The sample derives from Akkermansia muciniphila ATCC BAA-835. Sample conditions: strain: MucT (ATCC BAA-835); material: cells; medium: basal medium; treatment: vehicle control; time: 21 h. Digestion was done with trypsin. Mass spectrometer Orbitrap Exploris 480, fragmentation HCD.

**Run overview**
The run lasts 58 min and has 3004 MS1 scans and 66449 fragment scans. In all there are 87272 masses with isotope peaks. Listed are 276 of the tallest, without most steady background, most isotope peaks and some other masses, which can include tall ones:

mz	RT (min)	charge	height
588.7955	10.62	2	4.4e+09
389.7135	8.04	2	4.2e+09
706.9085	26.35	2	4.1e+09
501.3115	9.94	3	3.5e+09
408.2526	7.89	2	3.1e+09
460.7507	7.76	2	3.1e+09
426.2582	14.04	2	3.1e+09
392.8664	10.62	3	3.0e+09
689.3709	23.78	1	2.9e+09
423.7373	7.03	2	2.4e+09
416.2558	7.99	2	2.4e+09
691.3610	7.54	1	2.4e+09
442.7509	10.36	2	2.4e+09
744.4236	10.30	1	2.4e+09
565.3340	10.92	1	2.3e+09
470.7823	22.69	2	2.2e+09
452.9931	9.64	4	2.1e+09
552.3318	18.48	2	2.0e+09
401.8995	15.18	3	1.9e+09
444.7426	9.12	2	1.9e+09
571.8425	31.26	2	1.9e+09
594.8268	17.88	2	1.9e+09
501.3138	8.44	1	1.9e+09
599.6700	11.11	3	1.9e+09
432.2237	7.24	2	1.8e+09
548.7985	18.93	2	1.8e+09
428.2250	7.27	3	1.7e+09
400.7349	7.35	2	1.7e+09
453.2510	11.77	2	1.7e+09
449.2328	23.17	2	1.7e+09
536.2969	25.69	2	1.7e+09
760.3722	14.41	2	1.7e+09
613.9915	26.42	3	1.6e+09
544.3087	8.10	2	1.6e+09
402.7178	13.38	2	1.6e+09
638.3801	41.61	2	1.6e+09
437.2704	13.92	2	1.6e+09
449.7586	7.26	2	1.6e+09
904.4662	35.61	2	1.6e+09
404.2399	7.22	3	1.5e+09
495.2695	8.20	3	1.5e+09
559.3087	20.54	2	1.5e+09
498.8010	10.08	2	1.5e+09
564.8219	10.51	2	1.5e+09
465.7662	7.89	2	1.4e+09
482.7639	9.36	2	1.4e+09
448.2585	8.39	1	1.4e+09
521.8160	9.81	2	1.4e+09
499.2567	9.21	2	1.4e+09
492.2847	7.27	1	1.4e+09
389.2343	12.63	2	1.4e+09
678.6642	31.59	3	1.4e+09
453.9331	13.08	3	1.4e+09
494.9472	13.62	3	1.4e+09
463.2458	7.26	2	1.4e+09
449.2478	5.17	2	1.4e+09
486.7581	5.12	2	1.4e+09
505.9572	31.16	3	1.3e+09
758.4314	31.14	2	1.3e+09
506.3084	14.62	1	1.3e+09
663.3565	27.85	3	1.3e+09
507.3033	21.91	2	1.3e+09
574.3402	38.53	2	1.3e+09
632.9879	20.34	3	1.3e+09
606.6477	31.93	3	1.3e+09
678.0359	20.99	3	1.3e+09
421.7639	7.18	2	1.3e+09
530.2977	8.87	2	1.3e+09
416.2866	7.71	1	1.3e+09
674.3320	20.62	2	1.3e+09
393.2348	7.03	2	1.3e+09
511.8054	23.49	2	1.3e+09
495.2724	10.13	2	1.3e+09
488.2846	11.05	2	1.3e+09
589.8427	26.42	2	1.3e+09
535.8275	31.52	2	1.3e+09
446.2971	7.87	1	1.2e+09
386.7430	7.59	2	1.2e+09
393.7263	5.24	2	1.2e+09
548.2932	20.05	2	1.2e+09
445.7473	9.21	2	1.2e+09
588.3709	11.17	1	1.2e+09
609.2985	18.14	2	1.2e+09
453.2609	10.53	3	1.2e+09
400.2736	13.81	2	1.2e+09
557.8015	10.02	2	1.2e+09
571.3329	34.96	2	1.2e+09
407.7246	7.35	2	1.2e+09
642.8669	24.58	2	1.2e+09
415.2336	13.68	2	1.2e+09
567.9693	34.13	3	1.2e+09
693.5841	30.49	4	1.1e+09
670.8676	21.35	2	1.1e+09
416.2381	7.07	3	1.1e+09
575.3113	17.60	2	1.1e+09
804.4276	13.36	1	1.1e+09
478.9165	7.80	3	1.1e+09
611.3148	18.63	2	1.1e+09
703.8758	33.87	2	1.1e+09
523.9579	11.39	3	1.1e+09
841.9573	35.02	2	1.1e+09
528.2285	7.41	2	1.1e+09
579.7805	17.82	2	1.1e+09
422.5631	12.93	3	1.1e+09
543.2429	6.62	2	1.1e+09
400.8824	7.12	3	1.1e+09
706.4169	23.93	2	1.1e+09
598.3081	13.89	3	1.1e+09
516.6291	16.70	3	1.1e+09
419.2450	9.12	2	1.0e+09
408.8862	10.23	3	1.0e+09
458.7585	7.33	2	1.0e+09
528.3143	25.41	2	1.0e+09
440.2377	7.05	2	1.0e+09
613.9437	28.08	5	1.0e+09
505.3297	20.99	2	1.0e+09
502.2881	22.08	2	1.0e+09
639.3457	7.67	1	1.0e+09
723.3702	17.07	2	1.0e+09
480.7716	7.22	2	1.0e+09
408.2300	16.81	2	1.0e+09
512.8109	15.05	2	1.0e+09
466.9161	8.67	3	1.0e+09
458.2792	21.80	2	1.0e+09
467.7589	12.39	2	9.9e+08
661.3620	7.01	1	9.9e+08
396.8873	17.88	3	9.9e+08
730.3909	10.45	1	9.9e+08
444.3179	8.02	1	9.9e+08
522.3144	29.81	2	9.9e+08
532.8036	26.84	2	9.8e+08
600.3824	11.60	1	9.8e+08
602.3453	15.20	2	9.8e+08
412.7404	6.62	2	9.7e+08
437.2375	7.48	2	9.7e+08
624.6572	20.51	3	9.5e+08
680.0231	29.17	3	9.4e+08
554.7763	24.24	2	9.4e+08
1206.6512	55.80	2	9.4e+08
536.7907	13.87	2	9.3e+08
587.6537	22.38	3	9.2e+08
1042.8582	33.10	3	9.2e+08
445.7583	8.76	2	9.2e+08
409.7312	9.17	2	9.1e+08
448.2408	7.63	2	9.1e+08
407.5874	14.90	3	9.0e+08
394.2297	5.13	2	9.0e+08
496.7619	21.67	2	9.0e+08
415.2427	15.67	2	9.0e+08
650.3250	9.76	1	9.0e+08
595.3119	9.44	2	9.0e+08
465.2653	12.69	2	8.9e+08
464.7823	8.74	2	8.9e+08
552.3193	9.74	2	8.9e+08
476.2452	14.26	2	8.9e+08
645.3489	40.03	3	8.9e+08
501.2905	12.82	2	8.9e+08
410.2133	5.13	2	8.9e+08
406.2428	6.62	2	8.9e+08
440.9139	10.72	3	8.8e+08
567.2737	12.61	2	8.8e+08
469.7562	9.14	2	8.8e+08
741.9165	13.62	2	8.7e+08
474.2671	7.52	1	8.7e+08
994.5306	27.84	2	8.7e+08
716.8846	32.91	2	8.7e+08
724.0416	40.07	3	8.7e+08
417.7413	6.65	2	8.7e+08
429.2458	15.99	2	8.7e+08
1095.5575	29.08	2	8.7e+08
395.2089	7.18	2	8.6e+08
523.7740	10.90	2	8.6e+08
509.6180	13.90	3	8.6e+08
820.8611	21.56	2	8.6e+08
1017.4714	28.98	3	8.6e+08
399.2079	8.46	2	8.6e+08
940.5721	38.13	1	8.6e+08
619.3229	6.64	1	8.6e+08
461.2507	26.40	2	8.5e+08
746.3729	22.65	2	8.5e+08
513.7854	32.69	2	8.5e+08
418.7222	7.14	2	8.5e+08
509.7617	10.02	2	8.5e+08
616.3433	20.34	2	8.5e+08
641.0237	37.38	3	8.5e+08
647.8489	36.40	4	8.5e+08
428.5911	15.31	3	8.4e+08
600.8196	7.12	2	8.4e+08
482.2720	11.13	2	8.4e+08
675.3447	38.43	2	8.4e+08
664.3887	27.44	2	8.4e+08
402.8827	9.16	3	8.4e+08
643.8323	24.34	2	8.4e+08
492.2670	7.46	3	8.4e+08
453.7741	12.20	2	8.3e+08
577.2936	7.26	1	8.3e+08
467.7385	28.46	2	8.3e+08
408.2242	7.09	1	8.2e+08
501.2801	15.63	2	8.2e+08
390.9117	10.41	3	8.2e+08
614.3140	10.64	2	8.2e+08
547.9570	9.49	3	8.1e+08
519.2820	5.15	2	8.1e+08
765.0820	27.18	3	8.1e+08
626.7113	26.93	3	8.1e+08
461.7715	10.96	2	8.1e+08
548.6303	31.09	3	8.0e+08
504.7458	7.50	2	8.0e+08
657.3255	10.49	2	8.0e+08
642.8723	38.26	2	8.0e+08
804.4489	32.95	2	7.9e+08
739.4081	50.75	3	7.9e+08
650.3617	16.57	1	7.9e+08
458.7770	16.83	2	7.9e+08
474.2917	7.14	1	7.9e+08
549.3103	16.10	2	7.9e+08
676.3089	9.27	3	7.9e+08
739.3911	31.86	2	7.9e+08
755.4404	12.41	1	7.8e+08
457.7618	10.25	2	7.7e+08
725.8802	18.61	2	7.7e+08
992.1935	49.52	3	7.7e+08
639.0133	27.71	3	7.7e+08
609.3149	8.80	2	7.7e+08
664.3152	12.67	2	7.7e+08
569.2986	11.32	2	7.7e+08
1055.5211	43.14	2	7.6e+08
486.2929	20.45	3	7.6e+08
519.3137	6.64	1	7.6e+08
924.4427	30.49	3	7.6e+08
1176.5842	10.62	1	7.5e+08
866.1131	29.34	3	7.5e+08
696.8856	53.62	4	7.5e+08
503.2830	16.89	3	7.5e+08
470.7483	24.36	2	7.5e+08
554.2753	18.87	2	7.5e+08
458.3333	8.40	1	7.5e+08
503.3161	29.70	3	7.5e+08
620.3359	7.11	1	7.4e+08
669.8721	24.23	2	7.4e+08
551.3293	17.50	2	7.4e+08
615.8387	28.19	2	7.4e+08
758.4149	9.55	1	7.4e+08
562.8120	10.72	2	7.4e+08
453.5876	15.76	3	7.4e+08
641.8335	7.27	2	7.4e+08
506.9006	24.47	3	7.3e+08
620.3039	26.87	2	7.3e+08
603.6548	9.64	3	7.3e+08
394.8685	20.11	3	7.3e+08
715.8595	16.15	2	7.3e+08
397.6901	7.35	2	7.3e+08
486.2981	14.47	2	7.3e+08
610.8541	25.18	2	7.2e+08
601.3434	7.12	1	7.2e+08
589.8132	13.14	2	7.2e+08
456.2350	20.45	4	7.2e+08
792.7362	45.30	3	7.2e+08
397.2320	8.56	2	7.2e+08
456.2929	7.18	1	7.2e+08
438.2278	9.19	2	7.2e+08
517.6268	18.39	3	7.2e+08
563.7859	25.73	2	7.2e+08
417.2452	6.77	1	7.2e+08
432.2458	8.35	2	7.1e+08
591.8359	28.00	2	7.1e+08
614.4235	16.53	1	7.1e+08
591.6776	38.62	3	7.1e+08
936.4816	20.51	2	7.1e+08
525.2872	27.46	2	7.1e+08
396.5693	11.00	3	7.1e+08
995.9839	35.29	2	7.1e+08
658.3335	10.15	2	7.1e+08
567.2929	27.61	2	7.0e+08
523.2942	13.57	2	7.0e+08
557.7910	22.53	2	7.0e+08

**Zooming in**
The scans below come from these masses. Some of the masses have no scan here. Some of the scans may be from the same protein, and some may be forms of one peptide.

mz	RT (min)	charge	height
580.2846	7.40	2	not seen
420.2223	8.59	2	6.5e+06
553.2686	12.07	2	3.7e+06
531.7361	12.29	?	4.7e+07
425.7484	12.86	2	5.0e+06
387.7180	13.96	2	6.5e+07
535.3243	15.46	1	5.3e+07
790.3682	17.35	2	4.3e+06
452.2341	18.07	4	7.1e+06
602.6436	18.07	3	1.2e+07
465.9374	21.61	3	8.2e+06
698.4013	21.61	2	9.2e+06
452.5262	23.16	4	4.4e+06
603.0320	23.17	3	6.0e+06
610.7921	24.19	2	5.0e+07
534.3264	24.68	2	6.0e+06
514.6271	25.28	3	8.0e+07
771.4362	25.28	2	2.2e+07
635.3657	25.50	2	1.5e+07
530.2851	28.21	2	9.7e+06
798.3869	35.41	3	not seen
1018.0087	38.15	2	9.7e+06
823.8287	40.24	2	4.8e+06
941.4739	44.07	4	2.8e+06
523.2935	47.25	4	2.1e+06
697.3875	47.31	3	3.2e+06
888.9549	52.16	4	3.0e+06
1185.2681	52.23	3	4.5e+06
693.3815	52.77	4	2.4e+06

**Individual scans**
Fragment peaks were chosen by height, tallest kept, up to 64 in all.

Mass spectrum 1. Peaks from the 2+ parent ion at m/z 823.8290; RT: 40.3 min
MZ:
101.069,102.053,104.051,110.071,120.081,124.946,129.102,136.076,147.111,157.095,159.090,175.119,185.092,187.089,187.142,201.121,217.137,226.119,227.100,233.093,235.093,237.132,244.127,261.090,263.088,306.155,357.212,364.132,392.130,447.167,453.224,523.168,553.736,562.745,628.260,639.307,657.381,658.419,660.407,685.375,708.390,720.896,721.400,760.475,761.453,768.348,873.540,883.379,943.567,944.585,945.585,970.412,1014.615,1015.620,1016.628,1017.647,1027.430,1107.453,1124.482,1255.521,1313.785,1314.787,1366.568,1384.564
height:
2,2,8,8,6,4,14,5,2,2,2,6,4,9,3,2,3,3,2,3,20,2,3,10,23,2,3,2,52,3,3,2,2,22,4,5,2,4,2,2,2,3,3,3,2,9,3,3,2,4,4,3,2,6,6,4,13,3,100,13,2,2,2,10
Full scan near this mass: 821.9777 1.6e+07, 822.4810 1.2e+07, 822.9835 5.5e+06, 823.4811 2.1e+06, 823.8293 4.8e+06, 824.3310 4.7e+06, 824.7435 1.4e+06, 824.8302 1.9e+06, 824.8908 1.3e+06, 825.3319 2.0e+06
Annotation: 1124.482 is y9, 392.130 is b3, 263.088 is b2, 562.745 is y9 2+, 235.093 is a2, 1027.430 is y8, 1255.521 is y10, 261.090 is int(ME), 1384.564 is y11, 768.348 is y5, 104.051 is immonium M, 175.119 is y1, 120.081 is immonium F, 639.307 is y4, 628.260 is y10 2+, 970.412 is y7, 883.379 is y6, 1107.453 is y9-NH3, 453.224 is y3, 523.168 is b4, 553.736 is y9-H2O 2+, 364.132 is a3, 159.090 is immonium W, 102.053 is immonium E
Peptide matches:
* MMEMPGSDEWFMR (confidence 99%)

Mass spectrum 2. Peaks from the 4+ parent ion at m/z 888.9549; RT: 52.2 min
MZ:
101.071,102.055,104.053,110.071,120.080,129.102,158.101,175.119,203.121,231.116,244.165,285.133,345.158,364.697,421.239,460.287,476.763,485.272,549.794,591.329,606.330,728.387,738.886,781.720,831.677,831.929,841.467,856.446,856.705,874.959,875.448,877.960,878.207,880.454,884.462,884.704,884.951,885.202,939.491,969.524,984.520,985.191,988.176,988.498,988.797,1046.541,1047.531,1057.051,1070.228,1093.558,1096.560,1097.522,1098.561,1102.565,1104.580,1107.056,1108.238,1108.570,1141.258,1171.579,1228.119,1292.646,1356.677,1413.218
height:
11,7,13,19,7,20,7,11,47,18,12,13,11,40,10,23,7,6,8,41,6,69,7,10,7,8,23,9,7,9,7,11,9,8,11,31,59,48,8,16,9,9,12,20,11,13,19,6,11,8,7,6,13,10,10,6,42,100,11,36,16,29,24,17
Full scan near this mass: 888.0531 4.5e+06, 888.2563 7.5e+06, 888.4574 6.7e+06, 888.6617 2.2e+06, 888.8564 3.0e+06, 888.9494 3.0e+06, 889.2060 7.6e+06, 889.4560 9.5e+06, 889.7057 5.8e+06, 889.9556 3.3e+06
Annotation: 1108.570 is y29 3+ isotope, 728.387 is y6, 884.951 is precursor-NH3 4+ isotope, 885.202 is precursor-NH3 4+ 2nd isotope, 203.121 is a2, 1108.238 is y29 3+, 591.329 is y5, 364.697 is y6 2+, 1171.579 is b21 2+, 884.704 is precursor-NH3 4+, 1292.646 is b23 2+, 1356.677 is b24 2+, 460.287 is y4, 841.467 is y7, 110.071 is immonium H, 231.116 is b2, 1413.218 is b25 2+, 969.524 is y8, 1228.119 is b22 2+, 104.053 is immonium M, 1046.541 is y27 3+, 1098.561 is y9, 988.176 is b26 3+, 175.119 is y1, 345.158 is b3, 884.462 is precursor-H2O 4+, 101.071 is immonium Q, 877.960 is b16 2+, 1141.258 is y30 3+, 1070.228 is y28 3+, 421.239 is y7 2+, 984.520 is y25 3+, 549.794 is y9 2+, 102.055 is immonium E, 476.763 is y8-NH3 2+, 606.330 is y10 2+, 485.272 is y8 2+, 1107.056 is b20 2+
Peptide matches:
* MVNAADLIGREVESLRQESNELEQIHMALTR (confidence 99%)

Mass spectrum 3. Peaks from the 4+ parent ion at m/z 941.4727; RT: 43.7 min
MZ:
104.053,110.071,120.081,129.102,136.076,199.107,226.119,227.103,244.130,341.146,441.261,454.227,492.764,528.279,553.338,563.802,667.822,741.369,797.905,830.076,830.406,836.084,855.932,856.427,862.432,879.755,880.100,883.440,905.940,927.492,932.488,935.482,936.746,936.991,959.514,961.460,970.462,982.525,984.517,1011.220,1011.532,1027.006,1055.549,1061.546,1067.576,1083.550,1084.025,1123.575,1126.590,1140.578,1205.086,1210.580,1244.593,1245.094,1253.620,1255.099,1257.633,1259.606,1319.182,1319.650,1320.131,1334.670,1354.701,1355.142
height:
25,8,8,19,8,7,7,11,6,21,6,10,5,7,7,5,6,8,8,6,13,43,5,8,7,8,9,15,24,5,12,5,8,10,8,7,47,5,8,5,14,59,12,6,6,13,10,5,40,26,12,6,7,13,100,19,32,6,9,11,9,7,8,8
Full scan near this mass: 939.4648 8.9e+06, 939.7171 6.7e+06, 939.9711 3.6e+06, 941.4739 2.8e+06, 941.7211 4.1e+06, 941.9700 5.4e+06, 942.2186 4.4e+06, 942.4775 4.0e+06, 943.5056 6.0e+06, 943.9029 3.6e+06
Annotation: 1253.620 is y23 2+, 1027.006 is y19 2+, 970.462 is y18 2+, 836.084 is y23 3+, 1126.590 is b11, 1257.633 is b12, 1140.578 is y11, 104.053 is immonium M, 905.940 is y17 2+, 341.146 is int(PEN), 883.440 is y9, 1011.532 is y10, 1245.094 is y23-NH3 2+, 1083.550 is y20 2+, 1055.549 is b10, 1205.086 is y22 2+, 227.103 is b2-NH3, 797.905 is y15 2+, 741.369 is y14 2+, 984.517 is b9, 1354.701 is b13, 120.081 is immonium F, 856.427 is y32 4+, 879.755 is y24 3+, 110.071 is immonium H, 528.279 is b10 2+, 1334.670 is y13, 961.460 is y27 3+, 1244.593 is y23-H2O 2+, 553.338 is b5, 226.119 is b2-H2O, 862.432 is y16 2+, 1259.606 is y12-H2O, 244.130 is b2, 667.822 is y13 2+, 441.261 is b8 2+, 855.932 is b16 2+, 492.764 is b9 2+, 563.802 is b11 2+
Peptide matches:
* DKPLVTLNCAAMPENLLESELFGHEKGSFTGATSR (confidence 98%)

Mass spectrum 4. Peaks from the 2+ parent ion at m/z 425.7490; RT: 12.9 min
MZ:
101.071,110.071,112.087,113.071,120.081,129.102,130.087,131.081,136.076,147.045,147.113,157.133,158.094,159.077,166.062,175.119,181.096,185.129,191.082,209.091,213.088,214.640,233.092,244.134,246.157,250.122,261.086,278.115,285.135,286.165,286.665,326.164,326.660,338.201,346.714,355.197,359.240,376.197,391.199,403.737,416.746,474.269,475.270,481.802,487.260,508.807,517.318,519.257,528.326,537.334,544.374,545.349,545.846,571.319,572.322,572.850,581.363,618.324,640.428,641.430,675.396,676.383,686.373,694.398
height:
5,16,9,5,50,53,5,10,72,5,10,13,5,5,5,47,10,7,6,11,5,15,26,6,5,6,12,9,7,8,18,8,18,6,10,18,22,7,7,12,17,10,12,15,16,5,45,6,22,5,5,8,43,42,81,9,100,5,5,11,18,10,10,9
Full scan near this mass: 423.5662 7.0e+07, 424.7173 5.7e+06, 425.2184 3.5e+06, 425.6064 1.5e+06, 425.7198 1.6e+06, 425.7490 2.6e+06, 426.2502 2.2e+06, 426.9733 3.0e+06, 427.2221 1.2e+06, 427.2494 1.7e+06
Annotation: 120.081 is immonium F, 175.119 is y1, 528.326 is y4-NH3, 675.396 is y5-NH3, 416.746 is precursor-H2O 2+, 131.081 is a2, 676.383 is b6, 346.714 is y5 2+, 112.087 is immonium R-NH3, 545.349 is y4, 338.201 is y5-NH3 2+, 159.077 is b2, 158.094 is y1-NH3
Peptide matches:
* GTFTIRR (confidence 95%)

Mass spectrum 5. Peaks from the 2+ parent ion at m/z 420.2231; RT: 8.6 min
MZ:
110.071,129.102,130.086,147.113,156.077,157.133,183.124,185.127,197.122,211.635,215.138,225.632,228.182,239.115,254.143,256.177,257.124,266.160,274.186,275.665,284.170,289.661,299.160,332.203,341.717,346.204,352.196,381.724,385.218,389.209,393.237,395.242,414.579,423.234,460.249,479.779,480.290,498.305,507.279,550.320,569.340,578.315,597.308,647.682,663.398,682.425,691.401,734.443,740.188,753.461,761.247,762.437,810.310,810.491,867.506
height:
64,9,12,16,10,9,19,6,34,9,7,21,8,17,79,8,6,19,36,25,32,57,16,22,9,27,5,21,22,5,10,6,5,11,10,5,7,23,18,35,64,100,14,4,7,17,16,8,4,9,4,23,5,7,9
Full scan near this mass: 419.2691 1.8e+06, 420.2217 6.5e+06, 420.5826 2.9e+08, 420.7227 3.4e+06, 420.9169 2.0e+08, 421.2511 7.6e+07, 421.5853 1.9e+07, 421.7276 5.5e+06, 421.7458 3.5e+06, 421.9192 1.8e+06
Annotation: 110.071 is immonium H, 274.186 is y2, 299.160 is y5 2+, 597.308 is y5, 460.249 is y4, 256.177 is y2-H2O, 215.138 is a2, 352.196 is a3, 389.209 is y3
Peptide matches:
* ELHADVR (confidence 70%)

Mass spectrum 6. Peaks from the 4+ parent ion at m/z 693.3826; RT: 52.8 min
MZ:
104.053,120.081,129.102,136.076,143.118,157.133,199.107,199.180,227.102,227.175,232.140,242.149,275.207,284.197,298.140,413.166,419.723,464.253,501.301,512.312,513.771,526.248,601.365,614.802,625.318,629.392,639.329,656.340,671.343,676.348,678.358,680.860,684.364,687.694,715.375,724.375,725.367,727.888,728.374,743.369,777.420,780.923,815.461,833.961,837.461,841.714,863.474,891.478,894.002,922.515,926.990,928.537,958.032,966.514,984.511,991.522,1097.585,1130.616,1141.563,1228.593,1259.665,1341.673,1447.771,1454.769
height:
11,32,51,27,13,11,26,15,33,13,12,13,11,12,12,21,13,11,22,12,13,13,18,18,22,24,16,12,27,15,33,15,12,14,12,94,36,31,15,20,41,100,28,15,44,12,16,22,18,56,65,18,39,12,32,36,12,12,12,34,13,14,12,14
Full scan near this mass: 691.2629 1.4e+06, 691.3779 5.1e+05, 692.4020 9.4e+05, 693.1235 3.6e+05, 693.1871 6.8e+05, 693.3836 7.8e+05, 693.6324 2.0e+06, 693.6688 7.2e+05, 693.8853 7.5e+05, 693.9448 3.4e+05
Annotation: 780.923 is y14 2+, 724.375 is y13 2+, 922.515 is y17 2+, 129.102 is y1-H2O, 837.461 is y15 2+, 958.032 is y18 2+, 725.367 is b8-H2O, 227.102 is int(PE), 984.511 is b11, 815.461 is y7, 199.107 is int(PE-CO), 629.392 is y5, 501.301 is y4, 743.369 is b8, 928.537 is y8, 894.002 is y16 2+, 680.860 is y12 2+, 199.180 is int(LL-CO), 242.149 is y4-H2O 2+, 227.175 is int(LL), 1259.665 is y11, 1130.616 is y10, 1097.585 is b12, 715.375 is y13-H2O 2+, 284.197 is int(GLL), 656.340 is b7, 966.514 is b11-H2O, 275.207 is y2
Peptide matches:
* SALQNAASIAGLLLSTECVIADKPEKK (confidence 75%)

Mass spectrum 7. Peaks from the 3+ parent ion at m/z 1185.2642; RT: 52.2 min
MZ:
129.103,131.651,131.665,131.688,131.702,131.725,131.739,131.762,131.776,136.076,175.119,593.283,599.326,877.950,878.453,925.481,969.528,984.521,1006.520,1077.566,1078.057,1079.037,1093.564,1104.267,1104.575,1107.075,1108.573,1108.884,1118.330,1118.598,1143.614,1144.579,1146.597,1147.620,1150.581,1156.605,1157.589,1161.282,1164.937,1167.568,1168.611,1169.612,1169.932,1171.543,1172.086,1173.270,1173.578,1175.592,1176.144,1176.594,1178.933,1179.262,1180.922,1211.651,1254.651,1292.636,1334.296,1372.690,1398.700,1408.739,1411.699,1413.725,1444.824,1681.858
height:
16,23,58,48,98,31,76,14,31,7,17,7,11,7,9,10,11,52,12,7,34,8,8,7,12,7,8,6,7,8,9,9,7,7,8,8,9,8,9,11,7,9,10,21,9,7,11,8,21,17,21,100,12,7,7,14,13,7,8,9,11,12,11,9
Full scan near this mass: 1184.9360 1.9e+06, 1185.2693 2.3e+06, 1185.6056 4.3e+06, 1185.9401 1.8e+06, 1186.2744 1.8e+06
Annotation: 1179.262 is precursor-NH3 3+, 1078.057 is y18 2+, 1178.933 is precursor-H2O 3+, 175.119 is y1, 1292.636 is b23 2+, 1006.520 is b18 2+, 969.528 is y8, 878.453 is b16 2+ isotope, 1398.700 is b13, 1211.651 is y10, 877.950 is b16 2+, 1107.075 is b20 2+
Peptide matches:
* MVNAADLIGREVESLRQESNELEQIHMALTR selected as M+1 (confidence 55%)

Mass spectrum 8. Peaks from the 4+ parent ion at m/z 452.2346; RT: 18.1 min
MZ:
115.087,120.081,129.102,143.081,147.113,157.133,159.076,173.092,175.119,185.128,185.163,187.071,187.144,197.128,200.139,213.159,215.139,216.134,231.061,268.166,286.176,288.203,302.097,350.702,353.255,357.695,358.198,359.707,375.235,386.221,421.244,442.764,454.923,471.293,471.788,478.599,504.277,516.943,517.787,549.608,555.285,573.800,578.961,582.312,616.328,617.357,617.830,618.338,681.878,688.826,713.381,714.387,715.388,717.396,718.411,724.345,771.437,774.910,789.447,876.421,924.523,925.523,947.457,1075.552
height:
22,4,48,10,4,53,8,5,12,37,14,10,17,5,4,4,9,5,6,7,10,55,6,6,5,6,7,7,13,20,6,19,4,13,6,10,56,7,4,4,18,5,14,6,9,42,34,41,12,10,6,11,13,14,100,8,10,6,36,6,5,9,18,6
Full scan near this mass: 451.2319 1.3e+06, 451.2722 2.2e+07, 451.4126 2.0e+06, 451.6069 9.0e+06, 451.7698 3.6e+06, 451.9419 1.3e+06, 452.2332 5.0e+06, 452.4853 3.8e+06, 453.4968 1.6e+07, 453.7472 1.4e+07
Annotation: 288.203 is y2, 617.830 is y10 2+, 115.087 is a2, 555.285 is y14 3+, 578.961 is y15 3+, 717.396 is y12 2+, 175.119 is y1, 681.878 is y11 2+, 143.081 is b2, 478.599 is y12 3+, 516.943 is y13 3+, 582.312 is y9 2+, 774.910 is y13 2+, 302.097 is int(ADD), 573.800 is y9-NH3 2+, 454.923 is y11 3+, 517.787 is y8 2+
Peptide matches:
* AADDAKAENVRVYDLR (confidence 99%)

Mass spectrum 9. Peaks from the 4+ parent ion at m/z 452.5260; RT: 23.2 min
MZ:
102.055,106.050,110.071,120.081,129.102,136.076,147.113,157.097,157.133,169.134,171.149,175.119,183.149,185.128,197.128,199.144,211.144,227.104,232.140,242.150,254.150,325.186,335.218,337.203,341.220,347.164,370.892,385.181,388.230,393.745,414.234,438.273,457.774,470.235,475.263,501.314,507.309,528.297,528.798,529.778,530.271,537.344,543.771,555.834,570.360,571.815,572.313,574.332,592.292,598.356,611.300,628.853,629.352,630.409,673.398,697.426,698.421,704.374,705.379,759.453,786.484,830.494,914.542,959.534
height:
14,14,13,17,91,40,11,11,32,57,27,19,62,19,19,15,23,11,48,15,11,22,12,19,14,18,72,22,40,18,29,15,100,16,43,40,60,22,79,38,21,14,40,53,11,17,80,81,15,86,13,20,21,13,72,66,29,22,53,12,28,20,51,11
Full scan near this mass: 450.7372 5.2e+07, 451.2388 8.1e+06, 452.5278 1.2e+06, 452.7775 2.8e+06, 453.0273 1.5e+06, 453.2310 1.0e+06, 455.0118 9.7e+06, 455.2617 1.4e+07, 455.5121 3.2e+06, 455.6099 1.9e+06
Annotation: 457.774 is y9 2+, 129.102 is int(VG-CO), 598.356 is b6, 574.332 is y5, 673.398 is y6, 370.892 is y11 3+, 697.426 is b7, 507.309 is y10 2+, 169.134 is int(VP-CO), 555.834 is y11 2+, 914.542 is y9, 232.140 is y2, 475.263 is y4, 157.133 is a2, 414.234 is int(VKGE), 786.484 is y7, 171.149 is int(VV-CO), 325.186 is int(PVGA), 175.119 is y1, 185.128 is b2, 337.203 is y6 2+, 197.128 is int(VP), 347.164 is y3, 393.745 is y7 2+, 199.144 is int(VV), 242.150 is int(GAI), 438.273 is b9-H2O 2+, 341.220 is int(VGAI), 102.055 is immonium E, 157.097 is int(VG), 254.150 is int(PVG), 570.360 is a6
Peptide matches:
* ALVKGEVPVGAIVVKDGR (confidence 99%)

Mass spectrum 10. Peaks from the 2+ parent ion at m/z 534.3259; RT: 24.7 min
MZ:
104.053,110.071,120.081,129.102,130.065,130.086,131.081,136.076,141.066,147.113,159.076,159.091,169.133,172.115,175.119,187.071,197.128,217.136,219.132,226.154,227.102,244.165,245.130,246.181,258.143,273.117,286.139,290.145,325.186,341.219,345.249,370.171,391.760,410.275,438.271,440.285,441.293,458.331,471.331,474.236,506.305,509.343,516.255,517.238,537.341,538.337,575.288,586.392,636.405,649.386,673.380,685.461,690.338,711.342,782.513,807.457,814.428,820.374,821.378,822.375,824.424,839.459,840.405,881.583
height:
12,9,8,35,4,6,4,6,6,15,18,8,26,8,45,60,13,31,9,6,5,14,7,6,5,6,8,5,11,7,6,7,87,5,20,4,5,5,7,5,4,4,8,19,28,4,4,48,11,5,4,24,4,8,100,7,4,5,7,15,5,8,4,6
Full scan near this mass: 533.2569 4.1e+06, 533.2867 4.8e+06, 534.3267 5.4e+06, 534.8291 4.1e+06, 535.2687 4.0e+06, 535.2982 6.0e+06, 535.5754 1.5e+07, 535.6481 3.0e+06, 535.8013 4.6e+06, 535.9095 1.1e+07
Annotation: 782.513 is y8, 391.760 is y8 2+, 187.071 is b2, 586.392 is y6, 129.102 is y1-H2O, 537.341 is int(PVGAIV), 169.133 is int(VP-CO), 685.461 is y7, 438.271 is int(PVGAI), 159.076 is a2, 147.113 is y1, 197.128 is int(VP), 325.186 is int(PVGA), 286.139 is b3, 341.219 is int(VGAI), 345.249 is y3, 246.181 is y2, 130.086 is y1-NH3, 881.583 is y9, 441.293 is y9 2+, 258.143 is a3, 458.331 is y4
Peptide matches:
* GEVPVGAIVVK (confidence 99%)

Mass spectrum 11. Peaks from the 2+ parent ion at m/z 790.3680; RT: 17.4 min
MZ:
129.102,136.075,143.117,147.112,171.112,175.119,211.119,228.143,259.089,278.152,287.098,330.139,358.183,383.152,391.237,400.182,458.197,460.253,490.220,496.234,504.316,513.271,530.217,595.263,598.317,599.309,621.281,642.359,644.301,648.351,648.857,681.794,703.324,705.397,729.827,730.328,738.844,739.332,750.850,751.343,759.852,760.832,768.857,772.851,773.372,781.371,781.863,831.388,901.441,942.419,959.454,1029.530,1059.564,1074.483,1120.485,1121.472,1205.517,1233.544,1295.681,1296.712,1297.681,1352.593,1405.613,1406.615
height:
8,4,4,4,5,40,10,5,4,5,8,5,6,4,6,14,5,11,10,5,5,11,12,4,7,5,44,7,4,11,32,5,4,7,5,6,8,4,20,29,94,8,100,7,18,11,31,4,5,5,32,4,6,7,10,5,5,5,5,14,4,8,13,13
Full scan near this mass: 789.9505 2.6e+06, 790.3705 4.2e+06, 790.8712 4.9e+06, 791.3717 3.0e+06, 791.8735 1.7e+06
Annotation: 621.281 is b5, 175.119 is y1, 959.454 is y8, 781.863 is precursor-NH3 2+, 1406.615 is b12 isotope, 1405.613 is b12, 460.253 is y4, 781.371 is precursor-H2O 2+, 1120.485 is b9, 211.119 is b2-NH3, 1352.593 is y11, 1074.483 is y9, 358.183 is b3-NH3, 942.419 is y8-NH3, 330.139 is y3-NH3, 228.143 is b2, 496.234 is b8 2+, 1205.517 is y10, 703.324 is y6, 831.388 is y7
Peptide matches:
* ARFMDQQNELGDR (confidence 99%)

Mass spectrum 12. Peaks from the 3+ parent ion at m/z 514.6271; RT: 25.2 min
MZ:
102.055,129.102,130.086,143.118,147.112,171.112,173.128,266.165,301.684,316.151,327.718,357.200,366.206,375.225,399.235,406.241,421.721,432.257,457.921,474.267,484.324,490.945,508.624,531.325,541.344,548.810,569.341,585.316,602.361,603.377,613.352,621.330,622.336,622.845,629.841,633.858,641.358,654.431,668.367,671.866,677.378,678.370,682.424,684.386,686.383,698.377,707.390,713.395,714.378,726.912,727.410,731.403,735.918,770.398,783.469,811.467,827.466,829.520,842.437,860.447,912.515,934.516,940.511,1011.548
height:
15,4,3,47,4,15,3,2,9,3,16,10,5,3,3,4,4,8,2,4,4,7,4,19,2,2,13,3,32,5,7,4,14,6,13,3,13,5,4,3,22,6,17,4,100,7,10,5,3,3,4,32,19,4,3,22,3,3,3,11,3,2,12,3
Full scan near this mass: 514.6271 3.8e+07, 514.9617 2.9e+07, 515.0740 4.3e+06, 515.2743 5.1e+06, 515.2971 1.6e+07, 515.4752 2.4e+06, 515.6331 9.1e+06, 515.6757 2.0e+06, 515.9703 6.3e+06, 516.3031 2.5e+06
Annotation: 686.383 is y11 2+, 143.118 is a2, 602.361 is y5, 731.403 is y6, 811.467 is b7, 677.378 is y11-H2O 2+, 531.325 is y4, 735.918 is y12 2+, 682.424 is b6, 171.112 is b2, 102.055 is immonium E, 629.841 is y10 2+, 569.341 is b5, 940.511 is b8, 860.447 is y7, 357.200 is y6-H2O 2+, 301.684 is y5 2+, 432.257 is y3, 490.945 is y12 3+, 698.377 is b12 2+, 366.206 is y6 2+, 654.431 is a6, 713.395 is y6-H2O, 147.112 is y1, 621.330 is y10-NH3 2+, 727.410 is y12-NH3 2+, 129.102 is y1-H2O, 508.624 is precursor-H2O 3+, 421.721 is y7-H2O 2+, 406.241 is b7 2+, 726.912 is y12-H2O 2+, 912.515 is a8, 842.437 is y7-H2O, 783.469 is a7, 1011.548 is b9, 633.858 is b11 2+, 399.235 is int(IRE), 130.086 is y1-NH3, 714.378 is y6-NH3, 266.165 is y4 2+, 541.344 is a5, 457.921 is y11 3+
Peptide matches:
* AVIRELEEAVREK (confidence 99%)

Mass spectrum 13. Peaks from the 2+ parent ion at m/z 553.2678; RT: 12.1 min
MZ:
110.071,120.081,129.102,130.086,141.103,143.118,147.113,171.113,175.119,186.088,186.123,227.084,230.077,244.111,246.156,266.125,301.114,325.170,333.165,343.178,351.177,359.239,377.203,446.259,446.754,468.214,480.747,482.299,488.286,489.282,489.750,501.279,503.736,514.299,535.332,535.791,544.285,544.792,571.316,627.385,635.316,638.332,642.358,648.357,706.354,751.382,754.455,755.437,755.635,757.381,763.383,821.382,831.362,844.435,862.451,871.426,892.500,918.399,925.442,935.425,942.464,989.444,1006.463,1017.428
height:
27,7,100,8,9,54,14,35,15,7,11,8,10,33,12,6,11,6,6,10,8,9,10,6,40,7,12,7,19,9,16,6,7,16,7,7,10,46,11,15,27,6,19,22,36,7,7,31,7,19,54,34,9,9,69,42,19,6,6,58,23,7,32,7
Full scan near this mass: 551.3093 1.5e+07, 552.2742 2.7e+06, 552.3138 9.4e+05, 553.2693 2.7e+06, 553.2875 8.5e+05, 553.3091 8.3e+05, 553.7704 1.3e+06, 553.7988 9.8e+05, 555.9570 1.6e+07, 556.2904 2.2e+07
Annotation: 935.425 is y8, 143.118 is a2, 871.426 is y8-CH4SO, 706.354 is y6, 171.113 is b2, 821.382 is y7, 1006.463 is y9, 635.316 is y5, 942.464 is y9-CH4SO, 488.286 is y4, 757.381 is y7-CH4SO, 642.358 is y6-CH4SO, 175.119 is y1, 246.156 is y2, 571.316 is y5-CH4SO, 301.114 is int(AND), 359.239 is y3, 989.444 is y9-NH3, 468.214 is y8 2+, 503.736 is y9 2+, 918.399 is y8-NH3
Peptide matches:
* VANDAM[Oxidation]ELAR (confidence 99%)

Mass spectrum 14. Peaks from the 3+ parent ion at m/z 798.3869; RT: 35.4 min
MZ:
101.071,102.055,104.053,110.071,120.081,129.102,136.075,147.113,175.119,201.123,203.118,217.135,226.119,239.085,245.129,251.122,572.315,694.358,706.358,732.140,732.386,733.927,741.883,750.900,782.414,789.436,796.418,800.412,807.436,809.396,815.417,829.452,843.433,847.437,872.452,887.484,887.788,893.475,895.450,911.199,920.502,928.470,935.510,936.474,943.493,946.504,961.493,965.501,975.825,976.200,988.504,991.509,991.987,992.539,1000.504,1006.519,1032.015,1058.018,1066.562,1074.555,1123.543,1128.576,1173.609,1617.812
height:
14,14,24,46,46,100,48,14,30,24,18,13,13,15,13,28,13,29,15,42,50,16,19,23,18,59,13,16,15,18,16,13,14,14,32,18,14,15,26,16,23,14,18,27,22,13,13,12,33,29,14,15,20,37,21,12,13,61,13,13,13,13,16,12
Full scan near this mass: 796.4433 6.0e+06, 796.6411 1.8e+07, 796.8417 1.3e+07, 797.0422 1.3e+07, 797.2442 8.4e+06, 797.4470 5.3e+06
Annotation: 1058.018 is y19 2+, 120.081 is immonium F, 872.452 is y16 2+, 175.119 is y1, 694.358 is y13 2+, 251.122 is a2, 936.474 is y17 2+, 104.053 is immonium M, 750.900 is y14 2+, 1000.504 is y18 2+, 991.987 is y18-NH3 2+, 815.417 is y15 2+, 991.509 is y18-H2O 2+, 102.055 is immonium E, 101.071 is immonium Q, 1123.543 is y20 2+, 829.452 is y8
Peptide matches:
* FMDQQNELGDRMVNAADLIGR (confidence 99%)

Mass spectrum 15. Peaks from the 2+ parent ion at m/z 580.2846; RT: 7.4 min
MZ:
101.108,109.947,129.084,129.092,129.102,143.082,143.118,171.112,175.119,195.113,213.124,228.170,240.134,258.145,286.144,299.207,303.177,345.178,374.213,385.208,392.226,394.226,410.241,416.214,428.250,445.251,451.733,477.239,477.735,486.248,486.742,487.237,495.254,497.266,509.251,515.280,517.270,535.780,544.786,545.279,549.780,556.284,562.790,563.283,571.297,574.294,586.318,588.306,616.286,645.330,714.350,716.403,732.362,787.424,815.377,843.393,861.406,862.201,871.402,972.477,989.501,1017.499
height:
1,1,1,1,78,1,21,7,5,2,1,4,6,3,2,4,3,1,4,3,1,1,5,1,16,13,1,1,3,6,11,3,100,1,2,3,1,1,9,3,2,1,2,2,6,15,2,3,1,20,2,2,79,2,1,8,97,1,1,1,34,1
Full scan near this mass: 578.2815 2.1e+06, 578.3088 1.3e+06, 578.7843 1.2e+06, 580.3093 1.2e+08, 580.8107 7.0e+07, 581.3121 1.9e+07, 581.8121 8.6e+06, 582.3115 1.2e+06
Against scan 8, the neutral mass is about 646.35 Da lighter. Recurring here: that scan's b2 and y1. Moved by the same mass, divided by the ion's charge: scan 8's y12 2+ to 394.226 (y7 2+ here), y13 2+ to 451.733 (y8 2+ here).
Annotation: 175.119 is y1, 588.306 is y5, 716.403 is y6, 286.144 is y5-NH3 2+, 509.251 is y9 2+, 143.082 is b2, 517.270 is y4, 451.733 is y8 2+, 101.108 is immonium K, 394.226 is y7 2+, 1017.499 is y9
Peptide matches:
* AADDAKAENVR (confidence 80%)
Probably co-isolated: AVKESAEAAGAR [z=2] - 171.112 is b2, 299.207 is b3, 303.177 is y3, 374.213 is y4, 428.250 is b4, 445.251 is y5, 515.280 is b5, 574.294 is y6, 586.318 is b6, 645.330 is y7, 732.362 is y8, 861.406 is y9, 989.501 is y10

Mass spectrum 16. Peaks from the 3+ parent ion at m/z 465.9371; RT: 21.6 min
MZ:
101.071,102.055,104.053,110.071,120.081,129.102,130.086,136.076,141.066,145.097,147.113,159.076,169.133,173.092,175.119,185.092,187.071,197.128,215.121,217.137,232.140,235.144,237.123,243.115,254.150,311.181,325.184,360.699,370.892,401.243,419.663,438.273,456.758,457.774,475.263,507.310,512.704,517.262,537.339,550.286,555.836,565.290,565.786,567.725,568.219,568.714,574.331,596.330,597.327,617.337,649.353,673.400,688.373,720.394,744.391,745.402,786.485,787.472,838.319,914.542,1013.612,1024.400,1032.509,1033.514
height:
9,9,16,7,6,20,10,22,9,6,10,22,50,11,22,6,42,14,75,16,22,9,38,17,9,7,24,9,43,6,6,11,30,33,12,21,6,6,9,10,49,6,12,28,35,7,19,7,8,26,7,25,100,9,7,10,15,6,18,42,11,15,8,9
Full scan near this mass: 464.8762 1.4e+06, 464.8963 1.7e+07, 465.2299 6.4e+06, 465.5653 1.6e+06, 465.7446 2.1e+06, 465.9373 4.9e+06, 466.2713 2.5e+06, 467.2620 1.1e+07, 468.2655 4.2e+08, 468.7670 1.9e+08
Compared with scan 10, the neutral mass is about 328.15 Da heavier. Recurring here: that scan's b2. Moved by the same mass: scan 10's y1 to 475.263 (y4 here), y2 to 574.331 (y5 here), y3 to 673.400 (y6 here), y4 to 786.485 (y7 here), y6 to 914.542 (y9 here).
Annotation: 555.836 is y11 2+, 370.892 is y11 3+, 914.542 is y9, 187.071 is b2, 457.774 is y9 2+, 673.400 is y6, 325.184 is int(PVGA), 159.076 is a2, 175.119 is y1, 232.140 is y2, 507.310 is y10 2+, 574.331 is y5, 786.485 is y7, 475.263 is y4, 1013.612 is y10, 438.273 is int(PVGAI), 102.055 is immonium E, 254.150 is int(PVG), 537.339 is int(PVGAIV)
Peptide matches:
* GEVPVGAIVVKDGR (confidence 99%)

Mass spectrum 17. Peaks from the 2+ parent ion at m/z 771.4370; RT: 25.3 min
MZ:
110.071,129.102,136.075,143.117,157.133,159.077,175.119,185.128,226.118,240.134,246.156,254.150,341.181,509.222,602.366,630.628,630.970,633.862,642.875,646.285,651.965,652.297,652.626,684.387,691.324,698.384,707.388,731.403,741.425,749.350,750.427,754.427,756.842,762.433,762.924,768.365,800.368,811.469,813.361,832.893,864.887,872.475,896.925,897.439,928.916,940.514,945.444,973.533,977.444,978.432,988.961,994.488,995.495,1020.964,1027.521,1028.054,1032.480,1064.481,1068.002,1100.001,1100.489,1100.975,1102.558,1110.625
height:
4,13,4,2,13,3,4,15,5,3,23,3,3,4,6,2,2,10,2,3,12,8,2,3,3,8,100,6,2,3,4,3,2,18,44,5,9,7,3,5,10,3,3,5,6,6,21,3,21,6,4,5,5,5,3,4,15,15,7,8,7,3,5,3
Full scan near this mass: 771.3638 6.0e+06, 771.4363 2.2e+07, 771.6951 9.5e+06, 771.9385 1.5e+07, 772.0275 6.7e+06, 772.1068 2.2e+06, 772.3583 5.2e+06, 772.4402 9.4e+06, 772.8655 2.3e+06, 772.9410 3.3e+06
The same neutral mass as scan 12, at another charge and at about the same time. Shared peaks include that scan's b7, b8, b11 2+, b12 2+, y5 and y6.
Annotation: 762.924 is precursor-NH3 2+, 762.433 is precursor-H2O 2+, 129.102 is y1-H2O, 633.862 is b11 2+, 698.384 is b12 2+, 811.469 is b7, 940.514 is b8, 731.403 is y6, 602.366 is y5, 1102.558 is y9, 973.533 is y8, 1110.625 is b10, 143.117 is a2
Peptide matches:
* AVIRELEEAVREK (confidence 99%)

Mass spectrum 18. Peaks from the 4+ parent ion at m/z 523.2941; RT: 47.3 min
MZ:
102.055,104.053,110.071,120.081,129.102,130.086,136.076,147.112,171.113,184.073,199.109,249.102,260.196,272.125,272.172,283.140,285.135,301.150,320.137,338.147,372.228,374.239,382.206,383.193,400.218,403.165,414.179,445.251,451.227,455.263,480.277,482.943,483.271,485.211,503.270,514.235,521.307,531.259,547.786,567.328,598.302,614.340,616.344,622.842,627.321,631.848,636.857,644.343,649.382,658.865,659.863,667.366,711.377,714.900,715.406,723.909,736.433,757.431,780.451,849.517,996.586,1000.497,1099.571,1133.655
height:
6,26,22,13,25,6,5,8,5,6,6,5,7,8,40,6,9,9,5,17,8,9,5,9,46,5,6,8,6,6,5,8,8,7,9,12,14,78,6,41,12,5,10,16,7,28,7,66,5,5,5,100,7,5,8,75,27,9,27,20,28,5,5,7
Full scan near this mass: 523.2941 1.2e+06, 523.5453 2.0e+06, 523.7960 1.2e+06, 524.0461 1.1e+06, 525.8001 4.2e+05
Annotation: 667.366 is y11 2+, 531.259 is b5, 723.909 is y12 2+, 644.343 is b6, 400.218 is b4, 567.328 is y9 2+, 996.586 is y8, 631.848 is y10 2+, 736.433 is y6, 780.451 is y13 2+, 104.053 is immonium M, 129.102 is y1-H2O, 110.071 is immonium H, 849.517 is y7, 338.147 is int(AEH), 622.842 is y10-H2O 2+, 521.307 is y4, 120.081 is immonium F, 514.235 is b5-NH3, 616.344 is a6, 374.239 is y3, 383.193 is b4-NH3, 757.431 is b7, 301.150 is b3, 285.135 is int(HF), 715.406 is y12-H2O 2+ isotope, 445.251 is y11 3+, 147.112 is y1, 272.125 is int(GDV), 482.943 is y12 3+, 627.321 is b6-NH3, 485.211 is int(AEHF), 260.196 is y2, 1133.655 is y9, 547.786 is b10 2+, 283.140 is b3-H2O, 102.055 is immonium E, 414.179 is int(EHF), 130.086 is y1-NH3, 451.227 is int(LAEH), 714.900 is y12-H2O 2+, 403.165 is int(GDVM), 382.206 is b4-H2O, 320.137 is int(AEH-H2O)
Peptide matches:
* KGDVMLLAEHFLSKFNLK (confidence 99%)

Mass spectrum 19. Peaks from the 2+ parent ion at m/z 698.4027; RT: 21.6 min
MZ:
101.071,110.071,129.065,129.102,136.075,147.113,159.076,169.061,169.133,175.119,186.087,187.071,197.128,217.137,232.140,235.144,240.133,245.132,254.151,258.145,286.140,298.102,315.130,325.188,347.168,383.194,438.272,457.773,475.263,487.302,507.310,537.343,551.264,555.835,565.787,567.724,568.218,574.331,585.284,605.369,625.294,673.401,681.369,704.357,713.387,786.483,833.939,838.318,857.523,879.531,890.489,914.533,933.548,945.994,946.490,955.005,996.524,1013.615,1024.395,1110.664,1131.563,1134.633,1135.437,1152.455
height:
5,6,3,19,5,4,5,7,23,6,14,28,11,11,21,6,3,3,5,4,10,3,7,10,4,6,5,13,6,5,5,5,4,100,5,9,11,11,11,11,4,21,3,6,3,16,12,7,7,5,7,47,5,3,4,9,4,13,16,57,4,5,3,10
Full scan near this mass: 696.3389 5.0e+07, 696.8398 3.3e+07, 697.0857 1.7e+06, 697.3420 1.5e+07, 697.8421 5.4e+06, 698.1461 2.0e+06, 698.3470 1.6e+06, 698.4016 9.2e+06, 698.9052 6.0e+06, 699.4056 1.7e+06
Same neutral mass as scan 16, in a different charge state and at about the same time. The peaks in common include that scan's y5, y6, y7, y9, y9 2+, y10, y10 2+ and y11 2+.
Annotation: 555.835 is y11 2+, 1110.664 is y11, 914.533 is y9, 187.071 is b2, 169.133 is int(VP-CO), 232.140 is y2, 673.401 is y6, 786.483 is y7, 457.773 is y9 2+, 1013.615 is y10, 574.331 is y5, 605.369 is y12 2+, 197.128 is int(VP), 286.140 is b3, 325.188 is int(PVGA), 857.523 is y8, 169.061 is b2-H2O, 383.194 is b4, 475.263 is y4, 175.119 is y1, 438.272 is int(PVGAI), 254.151 is int(PVG), 159.076 is a2, 507.310 is y10 2+, 101.071 is int(GA-CO), 537.343 is int(PVGAIV), 347.168 is y3, 258.145 is a3, 129.065 is int(GA)
Peptide matches:
* GEVPVGAIVVKDGR (confidence 99%)

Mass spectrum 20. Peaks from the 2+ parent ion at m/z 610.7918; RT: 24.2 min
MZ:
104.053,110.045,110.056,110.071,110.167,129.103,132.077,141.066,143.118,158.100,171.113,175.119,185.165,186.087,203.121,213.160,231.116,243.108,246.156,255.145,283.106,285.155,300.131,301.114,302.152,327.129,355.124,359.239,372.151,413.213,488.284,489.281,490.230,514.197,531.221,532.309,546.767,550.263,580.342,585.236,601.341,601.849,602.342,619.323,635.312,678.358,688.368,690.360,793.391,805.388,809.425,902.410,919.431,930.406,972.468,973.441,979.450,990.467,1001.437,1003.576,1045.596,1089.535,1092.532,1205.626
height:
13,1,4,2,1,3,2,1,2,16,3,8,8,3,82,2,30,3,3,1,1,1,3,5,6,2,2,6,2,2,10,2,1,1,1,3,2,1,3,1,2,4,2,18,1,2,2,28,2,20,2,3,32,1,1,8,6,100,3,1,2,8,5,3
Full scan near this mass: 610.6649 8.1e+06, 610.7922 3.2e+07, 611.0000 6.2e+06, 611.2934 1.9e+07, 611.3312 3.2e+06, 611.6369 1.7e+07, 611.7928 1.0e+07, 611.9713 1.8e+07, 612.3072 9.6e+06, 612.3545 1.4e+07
Compared with scan 13, this peptide measures about 115.05 Da heavier. The peaks in common include scan 13's y1, y2, y3 and y4.
Annotation: 990.467 is y9, 203.121 is a2, 919.431 is y8, 231.116 is b2, 690.360 is y6, 805.388 is y7, 619.323 is y5, 104.053 is immonium M, 488.284 is y4, 1089.535 is y10, 175.119 is y1, 973.441 is y9-NH3, 302.152 is b3, 359.239 is y3, 301.114 is int(AND), 246.156 is y2, 186.087 is int(AN), 902.410 is y8-NH3, 171.113 is int(VA), 143.118 is int(VA-CO), 372.151 is int(ANDA), 514.197 is b5-NH3, 531.221 is b5, 585.236 is b6-NH3, 285.155 is int(VAN)
Peptide matches:
* MVANDAMELAR (confidence 99%)

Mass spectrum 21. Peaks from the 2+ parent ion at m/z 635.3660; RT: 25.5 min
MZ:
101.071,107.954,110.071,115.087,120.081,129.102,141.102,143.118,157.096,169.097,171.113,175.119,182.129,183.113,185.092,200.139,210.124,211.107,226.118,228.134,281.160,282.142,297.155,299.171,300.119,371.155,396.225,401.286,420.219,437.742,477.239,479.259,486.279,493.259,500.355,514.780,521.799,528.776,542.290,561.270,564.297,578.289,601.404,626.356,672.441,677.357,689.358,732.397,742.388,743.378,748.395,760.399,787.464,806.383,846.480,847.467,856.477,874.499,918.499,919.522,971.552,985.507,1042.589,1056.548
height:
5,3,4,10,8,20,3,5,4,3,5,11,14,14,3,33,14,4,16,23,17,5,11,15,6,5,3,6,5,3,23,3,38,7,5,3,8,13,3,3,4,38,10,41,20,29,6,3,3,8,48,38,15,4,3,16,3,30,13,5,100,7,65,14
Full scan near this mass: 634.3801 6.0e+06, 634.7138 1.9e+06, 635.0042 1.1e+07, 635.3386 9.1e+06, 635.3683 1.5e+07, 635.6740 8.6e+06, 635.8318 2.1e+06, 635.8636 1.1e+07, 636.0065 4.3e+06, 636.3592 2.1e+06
Annotation: 971.552 is y9, 1042.589 is y10, 626.356 is precursor-H2O 2+, 486.279 is y9 2+, 200.139 is a2, 874.499 is y8, 228.134 is b2, 672.441 is y6, 281.160 is b3-H2O, 299.171 is b3, 787.464 is y7, 210.124 is b2-H2O, 175.119 is y1, 601.404 is y5, 521.799 is y10 2+, 300.119 is int(PSD), 401.286 is y3, 143.118 is int(VA-CO), 282.142 is b3-NH3, 101.071 is a1, 171.113 is int(VA), 500.355 is y4, 371.155 is int(APSD), 211.107 is b2-NH3, 157.096 is int(PS-CO), 169.097 is int(AP), 185.092 is int(PS), 396.225 is b4, 141.102 is int(AP-CO)
Peptide matches:
* QVAPSDATVLIR (confidence 90%)
Probably co-isolated: KNGLEFAPQAVAVTGTGSR [z=3] - 420.219 is y4, 477.239 is y5, 542.290 is b5, 578.289 is y6, 677.357 is y7, 689.358 is b6, 748.395 is y8, 760.399 is b7, 847.467 is y9, 918.499 is y10, 985.507 is b9, 1056.548 is b10

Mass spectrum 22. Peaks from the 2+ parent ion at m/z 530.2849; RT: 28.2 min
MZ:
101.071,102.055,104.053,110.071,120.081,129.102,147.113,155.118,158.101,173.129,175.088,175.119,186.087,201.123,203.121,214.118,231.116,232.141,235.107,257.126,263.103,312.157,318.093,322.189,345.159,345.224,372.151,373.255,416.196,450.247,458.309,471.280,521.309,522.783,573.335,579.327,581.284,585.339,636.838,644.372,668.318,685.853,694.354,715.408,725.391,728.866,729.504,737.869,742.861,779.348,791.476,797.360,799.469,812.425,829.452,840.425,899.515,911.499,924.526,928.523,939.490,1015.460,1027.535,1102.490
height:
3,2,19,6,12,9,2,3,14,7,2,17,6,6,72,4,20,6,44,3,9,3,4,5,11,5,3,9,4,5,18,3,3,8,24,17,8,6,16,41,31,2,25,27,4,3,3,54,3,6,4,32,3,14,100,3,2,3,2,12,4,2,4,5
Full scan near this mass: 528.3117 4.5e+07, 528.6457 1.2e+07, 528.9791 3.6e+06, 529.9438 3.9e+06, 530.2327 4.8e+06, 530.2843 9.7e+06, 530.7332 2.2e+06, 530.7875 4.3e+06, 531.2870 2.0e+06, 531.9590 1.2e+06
Relative to scan 2, the neutral mass is about 2493.24 Da lighter. The peaks in common include scan 2's b2, b3 and y1.
Annotation: 829.452 is y8, 203.121 is a2, 644.372 is y6, 715.408 is y7, 573.335 is y5, 231.116 is b2, 104.053 is immonium M, 458.309 is y4, 175.119 is y1, 812.425 is y8-NH3, 928.523 is y9, 345.159 is b3, 232.141 is y2, 186.087 is int(NA), 345.224 is y3, 416.196 is b4, 214.118 is int(VN), 911.499 is y9-NH3, 372.151 is int(NAAD), 257.126 is int(NAA)
Peptide matches:
* MVNAADLIGR (confidence 99%)
Probably co-isolated: DFESMQFR [z=2] - 263.103 is b2, 322.189 is y2, 450.247 is y3, 581.284 is y4, 668.318 is y5, 797.360 is y6

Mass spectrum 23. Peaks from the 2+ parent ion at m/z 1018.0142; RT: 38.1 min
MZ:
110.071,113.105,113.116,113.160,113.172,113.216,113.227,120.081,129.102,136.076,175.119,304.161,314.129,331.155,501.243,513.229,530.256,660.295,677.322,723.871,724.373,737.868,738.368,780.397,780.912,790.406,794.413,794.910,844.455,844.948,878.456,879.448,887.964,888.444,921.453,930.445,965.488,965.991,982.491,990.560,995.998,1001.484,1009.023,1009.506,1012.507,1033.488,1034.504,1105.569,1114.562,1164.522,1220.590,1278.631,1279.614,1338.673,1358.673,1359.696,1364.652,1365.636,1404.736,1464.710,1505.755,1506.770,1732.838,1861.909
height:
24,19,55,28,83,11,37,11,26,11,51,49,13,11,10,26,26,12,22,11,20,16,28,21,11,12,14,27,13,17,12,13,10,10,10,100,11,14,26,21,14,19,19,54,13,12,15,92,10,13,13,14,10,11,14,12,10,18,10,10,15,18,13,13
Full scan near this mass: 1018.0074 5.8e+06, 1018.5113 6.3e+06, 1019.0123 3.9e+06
Annotation: -
Peptide matches: not identified

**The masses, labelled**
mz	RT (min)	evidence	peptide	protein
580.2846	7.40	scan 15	AADDAKAENVR (uncertain)	rsfS, if the peptide is right
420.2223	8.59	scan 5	ELHADVR (uncertain)	Transcriptional regulator, NifA subfamily, Fis Family (B2UMZ9), if the peptide is right
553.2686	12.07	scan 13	VANDAM[Oxidation]ELAR	rsfS
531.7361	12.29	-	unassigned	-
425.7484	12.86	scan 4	GTFTIRR	Transcriptional regulator, NifA subfamily, Fis Family (B2UMZ9)
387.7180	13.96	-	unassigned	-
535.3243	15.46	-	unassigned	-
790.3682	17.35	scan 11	ARFMDQQNELGDR	Uncharacterized protein (B2UMP7)
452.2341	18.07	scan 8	AADDAKAENVRVYDLR	rsfS
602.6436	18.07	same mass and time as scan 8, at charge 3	AADDAKAENVRVYDLR	rsfS
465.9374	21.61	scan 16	GEVPVGAIVVKDGR	tadA
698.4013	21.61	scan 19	GEVPVGAIVVKDGR	tadA
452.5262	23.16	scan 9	ALVKGEVPVGAIVVKDGR	tadA
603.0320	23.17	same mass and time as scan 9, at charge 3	ALVKGEVPVGAIVVKDGR	tadA
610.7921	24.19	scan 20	MVANDAMELAR	rsfS
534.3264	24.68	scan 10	GEVPVGAIVVK	tadA
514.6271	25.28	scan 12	AVIRELEEAVREK	rsfS
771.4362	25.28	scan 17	AVIRELEEAVREK	rsfS
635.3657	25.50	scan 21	QVAPSDATVLIR	Transcriptional regulator, NifA subfamily, Fis Family (B2UMZ9)
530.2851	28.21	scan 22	MVNAADLIGR	Uncharacterized protein (B2UMP7)
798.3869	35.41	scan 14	FMDQQNELGDRMVNAADLIGR	Uncharacterized protein (B2UMP7)
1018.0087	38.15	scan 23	unassigned	-
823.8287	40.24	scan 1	MMEMPGSDEWFMR	tadA
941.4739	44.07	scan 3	DKPLVTLNCAAMPENLLESELFGHEKGSFTGATSR	Transcriptional regulator, NifA subfamily, Fis Family (B2UMZ9)
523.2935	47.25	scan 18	KGDVMLLAEHFLSKFNLK	Transcriptional regulator, NifA subfamily, Fis Family (B2UMZ9)
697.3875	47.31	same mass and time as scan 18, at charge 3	KGDVMLLAEHFLSKFNLK	Transcriptional regulator, NifA subfamily, Fis Family (B2UMZ9)
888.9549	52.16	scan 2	MVNAADLIGREVESLRQESNELEQIHMALTR	Uncharacterized protein (B2UMP7)
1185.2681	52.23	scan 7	MVNAADLIGREVESLRQESNELEQIHMALTR selected as M+1 (uncertain)	Uncharacterized protein (B2UMP7), if the peptide is right
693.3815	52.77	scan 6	SALQNAASIAGLLLSTECVIADKPEKK (uncertain)	-

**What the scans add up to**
- Scans 1, 9, 10, 16 and 19: 4 peptides of tRNA-specific adenosine deaminase (tadA, B2UR34). These scans cover residues 6-18 and 27-44 of its 181 residues.
- Scans 2, 11, 14 and 22: 4 peptides of Uncharacterized protein (Amuc_1785, B2UMP7). These scans cover residues 51-94 of its 195 residues. Scan 7 may belong here too.
- Scans 3, 4, 18 and 21: 4 peptides of Transcriptional regulator, NifA subfamily, Fis Family (Amuc_0366, B2UMZ9). These scans cover residues 48-54, 211-222, 244-278 and 370-387 of its 508 residues. Scan 5 may belong here too.
- Scans 8, 12, 13, 17 and 20: 4 peptides of Ribosomal silencing factor RsfS (rsfS, B2UMY0). These scans cover residues 1-11, 16-31 and 53-65 of its 116 residues. Scan 15 may belong here too.